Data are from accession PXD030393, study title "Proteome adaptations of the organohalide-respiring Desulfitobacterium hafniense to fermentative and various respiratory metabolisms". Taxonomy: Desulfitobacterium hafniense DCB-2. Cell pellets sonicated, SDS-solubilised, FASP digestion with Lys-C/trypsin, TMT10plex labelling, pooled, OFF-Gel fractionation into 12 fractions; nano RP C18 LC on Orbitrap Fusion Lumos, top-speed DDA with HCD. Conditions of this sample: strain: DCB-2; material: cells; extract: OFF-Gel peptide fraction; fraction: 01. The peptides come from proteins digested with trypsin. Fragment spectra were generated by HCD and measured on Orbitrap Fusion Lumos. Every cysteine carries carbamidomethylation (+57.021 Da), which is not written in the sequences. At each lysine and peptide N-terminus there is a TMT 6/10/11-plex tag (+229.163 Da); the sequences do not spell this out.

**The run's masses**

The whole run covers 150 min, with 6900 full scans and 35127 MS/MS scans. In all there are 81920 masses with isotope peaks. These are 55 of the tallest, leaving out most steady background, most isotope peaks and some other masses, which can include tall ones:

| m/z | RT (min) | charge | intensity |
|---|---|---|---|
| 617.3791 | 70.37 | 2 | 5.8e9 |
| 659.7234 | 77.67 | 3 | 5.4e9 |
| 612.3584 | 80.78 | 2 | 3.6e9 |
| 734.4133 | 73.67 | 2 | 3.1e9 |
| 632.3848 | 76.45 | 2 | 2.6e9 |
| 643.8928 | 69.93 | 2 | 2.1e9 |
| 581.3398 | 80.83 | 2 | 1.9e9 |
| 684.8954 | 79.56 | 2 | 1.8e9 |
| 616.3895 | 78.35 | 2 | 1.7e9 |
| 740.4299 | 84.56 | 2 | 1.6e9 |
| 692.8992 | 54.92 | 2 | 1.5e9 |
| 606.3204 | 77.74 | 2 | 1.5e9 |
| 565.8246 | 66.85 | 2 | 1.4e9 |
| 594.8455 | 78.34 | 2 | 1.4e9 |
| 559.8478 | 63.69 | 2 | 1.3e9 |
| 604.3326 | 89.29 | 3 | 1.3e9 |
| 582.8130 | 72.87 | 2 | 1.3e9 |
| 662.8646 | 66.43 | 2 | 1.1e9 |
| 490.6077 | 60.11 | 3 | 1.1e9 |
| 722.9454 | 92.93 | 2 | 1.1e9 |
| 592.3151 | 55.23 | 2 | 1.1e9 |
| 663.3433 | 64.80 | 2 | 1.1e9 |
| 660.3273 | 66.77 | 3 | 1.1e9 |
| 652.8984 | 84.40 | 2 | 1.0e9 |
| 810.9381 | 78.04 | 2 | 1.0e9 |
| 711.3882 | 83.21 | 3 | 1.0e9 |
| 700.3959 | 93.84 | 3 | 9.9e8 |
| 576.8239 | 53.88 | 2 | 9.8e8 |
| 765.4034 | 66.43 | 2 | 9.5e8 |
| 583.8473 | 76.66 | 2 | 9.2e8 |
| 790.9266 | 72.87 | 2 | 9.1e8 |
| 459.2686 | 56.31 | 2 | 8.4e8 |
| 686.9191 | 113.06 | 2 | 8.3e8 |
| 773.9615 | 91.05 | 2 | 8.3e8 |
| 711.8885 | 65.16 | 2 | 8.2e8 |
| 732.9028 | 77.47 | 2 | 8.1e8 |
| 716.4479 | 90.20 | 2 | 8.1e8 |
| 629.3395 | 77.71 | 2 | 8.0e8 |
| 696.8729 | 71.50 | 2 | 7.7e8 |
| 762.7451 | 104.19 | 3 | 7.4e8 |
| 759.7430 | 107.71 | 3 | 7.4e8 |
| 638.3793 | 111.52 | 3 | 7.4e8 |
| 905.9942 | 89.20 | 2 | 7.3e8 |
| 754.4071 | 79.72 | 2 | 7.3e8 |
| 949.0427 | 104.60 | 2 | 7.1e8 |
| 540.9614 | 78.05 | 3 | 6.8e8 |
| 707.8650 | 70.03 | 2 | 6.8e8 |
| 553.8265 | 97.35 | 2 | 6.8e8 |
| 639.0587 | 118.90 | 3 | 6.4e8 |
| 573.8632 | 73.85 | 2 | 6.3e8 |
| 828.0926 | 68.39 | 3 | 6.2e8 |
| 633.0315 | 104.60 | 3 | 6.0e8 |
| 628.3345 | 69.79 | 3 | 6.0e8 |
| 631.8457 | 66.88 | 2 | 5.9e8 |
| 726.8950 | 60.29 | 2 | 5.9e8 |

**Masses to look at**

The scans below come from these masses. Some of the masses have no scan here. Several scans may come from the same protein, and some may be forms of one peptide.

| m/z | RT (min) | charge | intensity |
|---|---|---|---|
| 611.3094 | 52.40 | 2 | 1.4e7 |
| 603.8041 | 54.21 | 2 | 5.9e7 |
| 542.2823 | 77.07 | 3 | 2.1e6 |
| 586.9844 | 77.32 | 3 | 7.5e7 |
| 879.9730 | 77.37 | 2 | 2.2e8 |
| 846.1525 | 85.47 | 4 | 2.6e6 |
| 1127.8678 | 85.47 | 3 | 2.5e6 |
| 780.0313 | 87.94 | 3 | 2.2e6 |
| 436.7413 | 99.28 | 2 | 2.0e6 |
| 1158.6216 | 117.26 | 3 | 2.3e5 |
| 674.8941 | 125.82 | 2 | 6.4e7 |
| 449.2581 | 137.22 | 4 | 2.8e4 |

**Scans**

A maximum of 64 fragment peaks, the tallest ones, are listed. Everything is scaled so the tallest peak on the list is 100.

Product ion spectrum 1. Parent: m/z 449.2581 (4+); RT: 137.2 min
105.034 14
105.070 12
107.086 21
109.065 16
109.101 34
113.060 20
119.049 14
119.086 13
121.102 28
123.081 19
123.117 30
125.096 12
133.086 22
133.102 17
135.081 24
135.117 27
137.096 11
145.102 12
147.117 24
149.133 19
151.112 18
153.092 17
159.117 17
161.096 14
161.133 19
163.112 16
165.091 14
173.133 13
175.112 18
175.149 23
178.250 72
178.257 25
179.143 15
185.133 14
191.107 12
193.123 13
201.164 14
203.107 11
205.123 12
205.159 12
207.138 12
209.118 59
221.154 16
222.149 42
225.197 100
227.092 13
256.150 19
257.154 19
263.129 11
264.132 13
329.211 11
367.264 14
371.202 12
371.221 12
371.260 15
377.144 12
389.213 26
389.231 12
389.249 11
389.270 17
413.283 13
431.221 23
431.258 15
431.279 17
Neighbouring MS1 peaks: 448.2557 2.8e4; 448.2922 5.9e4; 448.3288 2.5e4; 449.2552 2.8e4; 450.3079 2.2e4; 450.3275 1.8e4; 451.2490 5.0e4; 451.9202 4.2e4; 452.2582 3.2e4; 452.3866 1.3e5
Candidates: none found

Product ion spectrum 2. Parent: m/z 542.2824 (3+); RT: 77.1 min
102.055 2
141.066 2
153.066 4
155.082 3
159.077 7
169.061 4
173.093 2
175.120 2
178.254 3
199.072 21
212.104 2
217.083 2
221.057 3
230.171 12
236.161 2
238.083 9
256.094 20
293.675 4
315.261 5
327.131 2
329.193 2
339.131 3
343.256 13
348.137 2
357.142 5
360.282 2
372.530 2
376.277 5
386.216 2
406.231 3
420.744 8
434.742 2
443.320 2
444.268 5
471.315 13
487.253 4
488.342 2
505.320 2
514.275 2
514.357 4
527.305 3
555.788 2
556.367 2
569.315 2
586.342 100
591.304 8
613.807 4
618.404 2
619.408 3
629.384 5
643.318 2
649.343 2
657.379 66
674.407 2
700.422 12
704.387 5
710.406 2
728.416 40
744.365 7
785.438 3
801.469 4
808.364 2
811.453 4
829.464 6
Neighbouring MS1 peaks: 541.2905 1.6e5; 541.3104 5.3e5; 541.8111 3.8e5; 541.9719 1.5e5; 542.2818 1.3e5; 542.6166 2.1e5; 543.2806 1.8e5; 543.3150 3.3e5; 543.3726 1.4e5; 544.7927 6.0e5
Candidates:
1. VDM[Oxidation]LITEQGAM[Oxidation]R (55%)
From: 5-formyltetrahydrofolate cyclo-ligase (Dhaf_1395, B8G2D3), if the peptide is right
Peak identities: Imm-E = 102.055 | y2-NH3^2 = 153.066 | y1 = 175.120 | intact tag = 230.171 | y3-CH4SO = 329.193 | y4-CH4SO = 386.216 | b2 = 444.268 | y5-CH4SO = 514.275 | b3-CH4SO = 527.305 | b3 = 591.304 | y6-CH4SO = 643.318 | b4 = 704.387 | y7-CH4SO = 744.365 | y7 = 808.364

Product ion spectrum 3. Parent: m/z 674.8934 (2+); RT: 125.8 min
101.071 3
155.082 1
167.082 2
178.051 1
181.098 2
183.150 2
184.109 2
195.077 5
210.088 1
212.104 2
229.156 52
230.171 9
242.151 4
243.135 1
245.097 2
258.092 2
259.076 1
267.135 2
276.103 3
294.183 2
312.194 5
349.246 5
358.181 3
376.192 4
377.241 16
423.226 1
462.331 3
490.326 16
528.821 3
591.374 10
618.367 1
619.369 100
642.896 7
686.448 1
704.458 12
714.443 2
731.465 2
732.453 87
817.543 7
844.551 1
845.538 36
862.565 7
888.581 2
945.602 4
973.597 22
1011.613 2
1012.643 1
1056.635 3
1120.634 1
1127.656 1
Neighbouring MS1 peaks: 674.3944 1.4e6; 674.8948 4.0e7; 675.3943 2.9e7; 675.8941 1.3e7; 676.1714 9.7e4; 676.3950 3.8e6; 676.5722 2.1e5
Candidates:
1. FLEIIQM[Oxidation]PL (99%)
From: Peptidoglycan-binding LysM (Dhaf_2273, B8FSU3)
Peak identities: Imm-Q = 101.071 | y2 = 229.156 | intact tag = 230.171 | int(IQ) = 242.151 | int(LE) = 243.135 | int(M[Oxidation]P) = 245.097 | int(QM[Oxidation]) = 276.103 | y3-CH4SO = 312.194 | a1 = 349.246 | y3-H2O = 358.181 | y3 = 376.192 | b1 = 377.241 | a2 = 462.331 | b2 = 490.326 | a3 = 591.374 | b3 = 619.369 | prec-CH4SO^2 = 642.896 | a4 = 704.458 | b4-H2O = 714.443 | b4 = 732.453 | a5 = 817.543 | b5 = 845.538 | a6 = 945.602 | b6 = 973.597 | b7-CH4SO = 1056.635 | b7 = 1120.634

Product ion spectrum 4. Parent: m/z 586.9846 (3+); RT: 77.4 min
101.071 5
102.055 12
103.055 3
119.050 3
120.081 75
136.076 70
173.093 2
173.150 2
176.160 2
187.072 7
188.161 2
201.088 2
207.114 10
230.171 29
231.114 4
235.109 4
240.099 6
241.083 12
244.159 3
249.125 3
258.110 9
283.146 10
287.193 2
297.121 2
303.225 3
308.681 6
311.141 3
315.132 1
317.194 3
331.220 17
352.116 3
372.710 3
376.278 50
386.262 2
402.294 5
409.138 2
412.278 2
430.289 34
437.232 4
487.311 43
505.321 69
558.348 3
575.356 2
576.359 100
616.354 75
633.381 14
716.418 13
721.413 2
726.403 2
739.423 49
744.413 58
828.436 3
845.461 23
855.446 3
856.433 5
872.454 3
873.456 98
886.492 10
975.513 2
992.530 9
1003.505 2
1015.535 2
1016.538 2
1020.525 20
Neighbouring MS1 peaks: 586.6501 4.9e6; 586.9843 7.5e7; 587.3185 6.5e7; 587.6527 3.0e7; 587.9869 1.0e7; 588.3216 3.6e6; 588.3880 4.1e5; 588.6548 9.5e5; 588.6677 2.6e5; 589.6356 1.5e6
Candidates:
1. TVGEQEFYAEK (99%)
From: Uncharacterized protein (Dhaf_4753, B8FYZ6)
Peak identities: Imm-Q = 101.071 | Imm-E = 102.055 | Imm-F = 120.081 | Imm-Y = 136.076 | int(AE-CO) = 173.093 | int(GE) = 187.072 | int(AE) = 201.088 | int(YA-CO) = 207.114 | intact tag = 230.171 | int(YA) = 235.109 | int(EQ-H2O) = 240.099 | y2-H2O^2 = 244.159 | int(EQ) = 258.110 | int(FY-CO) = 283.146 | int(GEQ-H2O) = 297.121 | a1 = 303.225 | int(FY) = 311.141 | int(GEQ) = 315.132 | b1 = 331.220 | y1 = 376.278 | a2 = 402.294 | b2-H2O = 412.278 | b2 = 430.289 | b3 = 487.311 | y2 = 505.321 | y3-H2O = 558.348 | y3 = 576.359 | b4 = 616.354 | a5 = 716.418 | y4-H2O = 721.413 | b5-H2O = 726.403 | y4 = 739.423 | b5 = 744.413 | a6 = 845.461 | b6-H2O = 855.446 | b6-NH3 = 856.433 | b6 = 873.456 | y5 = 886.492 | a7 = 992.530 | b7-NH3 = 1003.505 | y6 = 1015.535 | y6 M+1 = 1016.538 | b7 = 1020.525

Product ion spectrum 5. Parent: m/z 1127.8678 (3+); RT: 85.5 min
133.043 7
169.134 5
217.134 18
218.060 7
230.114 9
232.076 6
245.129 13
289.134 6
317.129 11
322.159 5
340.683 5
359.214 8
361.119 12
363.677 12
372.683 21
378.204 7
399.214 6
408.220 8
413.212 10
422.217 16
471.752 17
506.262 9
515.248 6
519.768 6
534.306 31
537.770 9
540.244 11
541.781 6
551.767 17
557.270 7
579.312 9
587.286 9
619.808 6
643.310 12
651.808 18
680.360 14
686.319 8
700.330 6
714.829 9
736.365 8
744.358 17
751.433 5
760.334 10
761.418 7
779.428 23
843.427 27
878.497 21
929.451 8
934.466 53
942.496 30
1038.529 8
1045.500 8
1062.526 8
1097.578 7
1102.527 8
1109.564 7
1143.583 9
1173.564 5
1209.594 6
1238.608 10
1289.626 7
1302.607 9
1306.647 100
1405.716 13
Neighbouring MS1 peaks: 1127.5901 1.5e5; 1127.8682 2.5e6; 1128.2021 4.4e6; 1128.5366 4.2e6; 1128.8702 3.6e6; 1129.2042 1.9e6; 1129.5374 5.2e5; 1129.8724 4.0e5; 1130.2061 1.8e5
Candidates:
1. EM[Oxidation]HTVVCAECGVETQVPFQPTSDRPVY (85%)
2. EMH[Oxidation]TVVCAECGVETQVPFQPTSDRPVY (10%)
From: Uncharacterized protein (Dhaf_4753, B8FYZ6)
Peak identities (top candidate): Imm-C(cam) = 133.043 | int(PF-CO) = 217.134 | int(CG) = 218.060 | int(TQ) = 230.114 | int(CA) = 232.076 | int(PF) = 245.129 | int(CGV) = 317.129 | b3^2 = 322.159 | b1 = 359.214 | int(CAE) = 361.119 | b4-H2O^2 = 363.677 | b4^2 = 372.683 | y3 = 378.204 | b5-H2O^2 = 413.212 | b5^2 = 422.217 | b6^2 = 471.752 | y4 = 534.306 | b7^2 = 551.767 | int(PTSDR) = 557.270 | b3-CH4SO = 579.312 | b8^2 = 587.286 | b3 = 643.310 | b9^2 = 651.808 | b4-CH4SO = 680.360 | y6 = 736.365 | b4 = 744.358 | b11^2 = 760.334 | b5-CH4SO = 779.428 | b5 = 843.427 | b6-CH4SO = 878.497 | y8 = 934.466 | b6 = 942.496 | b7-CH4SO = 1038.529 | y9-NH3 = 1045.500 | y9 = 1062.526 | b7 = 1102.527 | b8-CH4SO = 1109.564 | b8 = 1173.564 | y10 = 1209.594 | b9-CH4SO = 1238.608 | y11-NH3 = 1289.626 | b9 = 1302.607 | y11 = 1306.647 | y12 = 1405.716

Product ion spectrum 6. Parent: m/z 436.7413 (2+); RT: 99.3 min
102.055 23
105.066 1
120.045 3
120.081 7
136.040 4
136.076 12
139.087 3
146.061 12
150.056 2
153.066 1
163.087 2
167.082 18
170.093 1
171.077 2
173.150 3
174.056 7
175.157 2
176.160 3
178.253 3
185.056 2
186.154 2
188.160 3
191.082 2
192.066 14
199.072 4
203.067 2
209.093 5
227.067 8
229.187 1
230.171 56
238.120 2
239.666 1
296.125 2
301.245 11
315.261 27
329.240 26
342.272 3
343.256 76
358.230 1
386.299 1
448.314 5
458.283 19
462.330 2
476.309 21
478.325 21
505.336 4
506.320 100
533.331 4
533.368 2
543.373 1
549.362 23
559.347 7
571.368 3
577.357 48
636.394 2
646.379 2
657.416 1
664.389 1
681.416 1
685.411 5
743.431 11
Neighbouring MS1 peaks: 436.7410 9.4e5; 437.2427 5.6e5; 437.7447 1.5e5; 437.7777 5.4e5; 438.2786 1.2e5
Candidates: no peptide assigned

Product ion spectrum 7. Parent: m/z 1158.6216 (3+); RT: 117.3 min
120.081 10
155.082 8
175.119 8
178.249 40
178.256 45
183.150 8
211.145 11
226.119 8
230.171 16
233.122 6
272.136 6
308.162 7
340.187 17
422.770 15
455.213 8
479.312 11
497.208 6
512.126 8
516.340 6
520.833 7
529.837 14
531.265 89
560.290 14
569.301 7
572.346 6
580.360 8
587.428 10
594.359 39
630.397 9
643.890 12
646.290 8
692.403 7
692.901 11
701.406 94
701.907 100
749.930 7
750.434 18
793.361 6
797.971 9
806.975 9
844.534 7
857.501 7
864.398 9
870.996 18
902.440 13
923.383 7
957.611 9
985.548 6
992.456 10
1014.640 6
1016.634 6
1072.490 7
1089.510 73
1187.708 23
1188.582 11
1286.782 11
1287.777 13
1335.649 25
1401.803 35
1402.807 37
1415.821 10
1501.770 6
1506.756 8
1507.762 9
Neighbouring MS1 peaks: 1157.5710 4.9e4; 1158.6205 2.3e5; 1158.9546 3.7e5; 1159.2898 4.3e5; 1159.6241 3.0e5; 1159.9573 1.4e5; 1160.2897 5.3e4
Candidates:
1. KQELTEVDPLEIDGIFVPGAAFDGQGNR (99%)
From: 5-formyltetrahydrofolate cyclo-ligase (Dhaf_1395, B8G2D3)
Peak identities: Imm-F = 120.081 | int(PG) = 155.082 | y1 = 175.119 | int(PL-CO) = 183.150 | int(PL) = 211.145 | int(PGA) = 226.119 | intact tag = 230.171 | y2-NH3 = 272.136 | int(PLE) = 340.187 | b3^2 = 422.770 | int(DPLE) = 455.213 | b4^2 = 479.312 | b5-H2O^2 = 520.833 | b5^2 = 529.837 | y5 = 531.265 | b1 = 587.428 | b6^2 = 594.359 | b7^2 = 643.890 | y6 = 646.290 | b8-H2O^2 = 692.403 | b8^2 = 701.406 | b8^2 M+1 = 701.907 | b9^2 = 749.930 | y7 = 793.361 | b3 = 844.534 | y8 = 864.398 | b11^2 = 870.996 | b4 = 957.611 | y10 = 992.456 | y11-NH3 = 1072.490 | y11 = 1089.510 | b6 = 1187.708 | y12 = 1188.582 | b7 = 1286.782 | b7 M+1 = 1287.777 | y13 = 1335.649 | b8 = 1401.803 | b8 M+1 = 1402.807

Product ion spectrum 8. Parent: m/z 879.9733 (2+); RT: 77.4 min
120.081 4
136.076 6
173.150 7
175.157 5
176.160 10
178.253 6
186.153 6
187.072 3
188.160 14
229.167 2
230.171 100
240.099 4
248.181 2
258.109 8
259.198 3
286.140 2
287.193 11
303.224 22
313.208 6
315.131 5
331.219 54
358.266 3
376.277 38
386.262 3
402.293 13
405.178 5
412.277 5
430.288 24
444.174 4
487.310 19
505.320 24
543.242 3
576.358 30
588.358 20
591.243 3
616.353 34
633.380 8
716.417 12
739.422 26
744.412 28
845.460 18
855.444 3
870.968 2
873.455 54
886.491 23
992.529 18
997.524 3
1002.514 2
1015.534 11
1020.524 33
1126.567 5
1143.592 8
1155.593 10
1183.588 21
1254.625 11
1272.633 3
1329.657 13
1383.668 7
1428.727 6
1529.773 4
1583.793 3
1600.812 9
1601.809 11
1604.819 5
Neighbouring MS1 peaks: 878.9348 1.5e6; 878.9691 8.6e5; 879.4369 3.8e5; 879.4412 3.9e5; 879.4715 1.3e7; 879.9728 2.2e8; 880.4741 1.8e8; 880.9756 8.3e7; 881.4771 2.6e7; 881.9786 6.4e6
The same neutral mass as scan 4, at another charge and at about the same time. The peaks in common include scan 4's b6, b7, y1, y2, y3, y4, y5 and y6.
Candidates:
1. TVGEQEFYAEK (99%)
From: Uncharacterized protein (Dhaf_4753, B8FYZ6)
Peak identities: Imm-F = 120.081 | Imm-Y = 136.076 | int(GE) = 187.072 | intact tag = 230.171 | int(EQ-H2O) = 240.099 | int(EQ) = 258.109 | int(VGE) = 286.140 | a1 = 303.224 | int(GEQ) = 315.131 | b1 = 331.219 | y1-H2O = 358.266 | y1 = 376.277 | a2 = 402.293 | int(QEF) = 405.178 | b2-H2O = 412.277 | b2 = 430.288 | int(GEQE) = 444.174 | b3 = 487.310 | y2 = 505.320 | y3 = 576.358 | a4 = 588.358 | b4 = 616.353 | a5 = 716.417 | y4 = 739.422 | b5 = 744.412 | a6 = 845.460 | b6-H2O = 855.444 | prec-H2O^2 = 870.968 | b6 = 873.455 | y5 = 886.491 | a7 = 992.529 | y6-H2O = 997.524 | b7-H2O = 1002.514 | y6 = 1015.534 | b7 = 1020.524 | y7-NH3 = 1126.567 | y7 = 1143.592 | a8 = 1155.593 | b8 = 1183.588 | b9 = 1254.625 | y8 = 1272.633 | y9 = 1329.657 | b10 = 1383.668 | y10 = 1428.727

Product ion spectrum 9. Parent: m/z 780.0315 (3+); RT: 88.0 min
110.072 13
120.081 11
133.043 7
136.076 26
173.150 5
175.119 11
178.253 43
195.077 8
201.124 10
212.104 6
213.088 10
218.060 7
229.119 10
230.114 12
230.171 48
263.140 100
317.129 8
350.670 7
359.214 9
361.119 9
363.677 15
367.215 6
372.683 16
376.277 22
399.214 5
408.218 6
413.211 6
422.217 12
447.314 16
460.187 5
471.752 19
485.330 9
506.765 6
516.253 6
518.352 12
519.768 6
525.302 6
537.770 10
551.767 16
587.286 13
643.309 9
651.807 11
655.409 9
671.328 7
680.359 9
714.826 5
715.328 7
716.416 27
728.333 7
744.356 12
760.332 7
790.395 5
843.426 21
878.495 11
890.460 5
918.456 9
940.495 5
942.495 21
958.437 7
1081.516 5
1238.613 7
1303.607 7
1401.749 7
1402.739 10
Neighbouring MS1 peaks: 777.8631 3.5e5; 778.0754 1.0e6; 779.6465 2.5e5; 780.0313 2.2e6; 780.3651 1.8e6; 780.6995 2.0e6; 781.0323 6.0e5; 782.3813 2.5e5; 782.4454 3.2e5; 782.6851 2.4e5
Relative to scan 5, this peptide measures about 1043.51 Da lighter. The peaks in common include that scan's b5, b5^2, b6, b6^2, b7^2, b8^2, b9^2 and b11^2. Shifted by that mass: that scan's y11 to 263.140 (y2 here).
Candidates:
1. EM[Oxidation]HTVVCAECGVETQVPF (85%)
2. EMH[Oxidation]TVVCAECGVETQVPF (15%)
From: Uncharacterized protein (Dhaf_4753, B8FYZ6)
Peak identities (top candidate): Imm-H = 110.072 | Imm-F = 120.081 | Imm-C(cam) = 133.043 | intact tag = 230.171 | y2 = 263.140 | int(CGV) = 317.129 | b1 = 359.214 | int(CAE) = 361.119 | b4-H2O^2 = 363.677 | b4^2 = 372.683 | b5-H2O^2 = 413.211 | b5^2 = 422.217 | int(VCAE) = 460.187 | b6^2 = 471.752 | b7^2 = 551.767 | b8^2 = 587.286 | b3 = 643.309 | b9^2 = 651.807 | b4-CH4SO = 680.359 | b4 = 744.356 | b11^2 = 760.332 | b5 = 843.426 | b6-CH4SO = 878.495 | b6 = 942.495 | b9-CH4SO = 1238.613

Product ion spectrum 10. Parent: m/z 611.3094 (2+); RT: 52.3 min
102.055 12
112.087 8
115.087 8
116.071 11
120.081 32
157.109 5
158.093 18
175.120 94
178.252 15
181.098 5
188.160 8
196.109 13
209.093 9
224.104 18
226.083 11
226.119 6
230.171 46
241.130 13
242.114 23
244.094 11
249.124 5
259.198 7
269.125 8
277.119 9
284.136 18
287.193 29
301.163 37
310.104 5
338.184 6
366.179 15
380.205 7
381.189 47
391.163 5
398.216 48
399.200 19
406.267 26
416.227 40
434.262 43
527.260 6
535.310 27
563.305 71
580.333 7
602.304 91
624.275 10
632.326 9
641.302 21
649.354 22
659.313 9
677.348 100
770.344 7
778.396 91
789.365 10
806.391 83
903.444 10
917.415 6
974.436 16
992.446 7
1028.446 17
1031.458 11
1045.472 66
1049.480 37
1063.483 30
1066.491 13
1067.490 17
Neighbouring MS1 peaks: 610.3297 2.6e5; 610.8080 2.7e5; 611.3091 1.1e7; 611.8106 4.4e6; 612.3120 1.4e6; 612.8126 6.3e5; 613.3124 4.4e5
Candidates:
1. GFENEP[Oxidation]QR (70%)
From: Uncharacterized protein (Dhaf_4753, B8FYZ6), if the peptide is right
Peak identities: Imm-E = 102.055 | Imm-R-NH3 = 112.087 | Imm-F = 120.081 | y1-H2O = 157.109 | y1-NH3 = 158.093 | y1 = 175.120 | int(EN-H2O) = 226.083 | intact tag = 230.171 | int(P[Oxidation]Q) = 242.114 | int(EN) = 244.094 | int(FE-CO) = 249.124 | a1 = 259.198 | int(FE) = 277.119 | b1 = 287.193 | int(FEN) = 391.163 | y3-H2O = 398.216 | y3-NH3 = 399.200 | a2 = 406.267 | y3 = 416.227 | b2 = 434.262 | y4-H2O = 527.260 | a3 = 535.310 | b3 = 563.305 | prec-H2O^2 = 602.304 | y5-H2O = 641.302 | a4 = 649.354 | y5 = 659.313 | b4 = 677.348 | y6-H2O = 770.344 | a5 = 778.396 | b5-NH3 = 789.365 | b5 = 806.391 | y7-H2O = 917.415

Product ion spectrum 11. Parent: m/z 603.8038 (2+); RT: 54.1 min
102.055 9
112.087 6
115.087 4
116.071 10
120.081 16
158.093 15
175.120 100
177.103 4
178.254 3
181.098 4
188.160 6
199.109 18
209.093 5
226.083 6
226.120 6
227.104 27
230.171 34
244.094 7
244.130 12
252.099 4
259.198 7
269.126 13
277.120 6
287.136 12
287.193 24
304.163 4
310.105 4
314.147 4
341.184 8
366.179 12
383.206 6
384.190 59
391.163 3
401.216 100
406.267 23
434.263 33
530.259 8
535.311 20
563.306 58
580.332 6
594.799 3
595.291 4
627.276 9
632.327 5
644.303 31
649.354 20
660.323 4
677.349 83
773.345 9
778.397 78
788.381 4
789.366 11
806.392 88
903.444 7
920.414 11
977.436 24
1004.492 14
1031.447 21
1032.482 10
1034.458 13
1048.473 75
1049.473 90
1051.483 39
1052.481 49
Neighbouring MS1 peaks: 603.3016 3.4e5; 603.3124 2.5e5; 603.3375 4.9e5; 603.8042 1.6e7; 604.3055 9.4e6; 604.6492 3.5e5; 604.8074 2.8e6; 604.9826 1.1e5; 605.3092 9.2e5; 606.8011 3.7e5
Candidates:
1. GFENEPQ[Deamidated]R (99%)
From: Uncharacterized protein (Dhaf_4753, B8FYZ6)
Peak identities: Imm-E = 102.055 | Imm-R-NH3 = 112.087 | Imm-F = 120.081 | y1-NH3 = 158.093 | y1 = 175.120 | int(EP-CO) = 199.109 | int(EP-H2O) = 209.093 | int(EN-H2O) = 226.083 | int(EP) = 227.104 | intact tag = 230.171 | int(EN) = 244.094 | a1 = 259.198 | int(FE) = 277.120 | y2-NH3 = 287.136 | b1 = 287.193 | y2 = 304.163 | y3-H2O = 383.206 | y3-NH3 = 384.190 | int(FEN) = 391.163 | y3 = 401.216 | a2 = 406.267 | b2 = 434.263 | y4 = 530.259 | a3 = 535.311 | b3 = 563.306 | prec-H2O^2 = 594.799 | prec-NH3^2 = 595.291 | y5-NH3 = 627.276 | y5 = 644.303 | a4 = 649.354 | b4-NH3 = 660.323 | b4 = 677.349 | y6 = 773.345 | a5 = 778.397 | b5-H2O = 788.381 | b5-NH3 = 789.366 | b5 = 806.392 | b6 = 903.444 | y7 = 920.414 | a7 = 1004.492 | b7 = 1032.482

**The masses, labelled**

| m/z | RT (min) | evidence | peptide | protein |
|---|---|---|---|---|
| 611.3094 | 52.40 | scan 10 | GFENEP[Oxidation]QR (uncertain) | Uncharacterized protein (B8FYZ6), if the peptide is right |
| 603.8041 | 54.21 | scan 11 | GFENEPQ[Deamidated]R | Uncharacterized protein (B8FYZ6) |
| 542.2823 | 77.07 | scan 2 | VDM[Oxidation]LITEQGAM[Oxidation]R (uncertain) | 5-formyltetrahydrofolate cyclo-ligase (B8G2D3), if the peptide is right |
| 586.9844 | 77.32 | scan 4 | TVGEQEFYAEK | Uncharacterized protein (B8FYZ6) |
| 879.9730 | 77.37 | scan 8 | TVGEQEFYAEK | Uncharacterized protein (B8FYZ6) |
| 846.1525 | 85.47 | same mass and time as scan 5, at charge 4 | EM[Oxidation]HTVVCAECGVETQVPFQPTSDRPVY (site uncertain) | Uncharacterized protein (B8FYZ6) |
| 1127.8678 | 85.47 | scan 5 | EM[Oxidation]HTVVCAECGVETQVPFQPTSDRPVY (site uncertain) | Uncharacterized protein (B8FYZ6) |
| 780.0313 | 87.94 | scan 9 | EM[Oxidation]HTVVCAECGVETQVPF (site uncertain) | Uncharacterized protein (B8FYZ6) |
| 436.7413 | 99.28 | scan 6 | unassigned | - |
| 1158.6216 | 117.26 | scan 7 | KQELTEVDPLEIDGIFVPGAAFDGQGNR | 5-formyltetrahydrofolate cyclo-ligase (B8G2D3) |
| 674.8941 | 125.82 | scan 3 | FLEIIQM[Oxidation]PL | Peptidoglycan-binding LysM (B8FSU3) |
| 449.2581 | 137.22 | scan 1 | unassigned | - |

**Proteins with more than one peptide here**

- Scans 4, 5, 8, 9 and 11: 4 peptides of Uncharacterized protein (Dhaf_4753, B8FYZ6). These scans cover residues 20-38 and 59-85 of its 97 residues. Scan 10 may belong here too.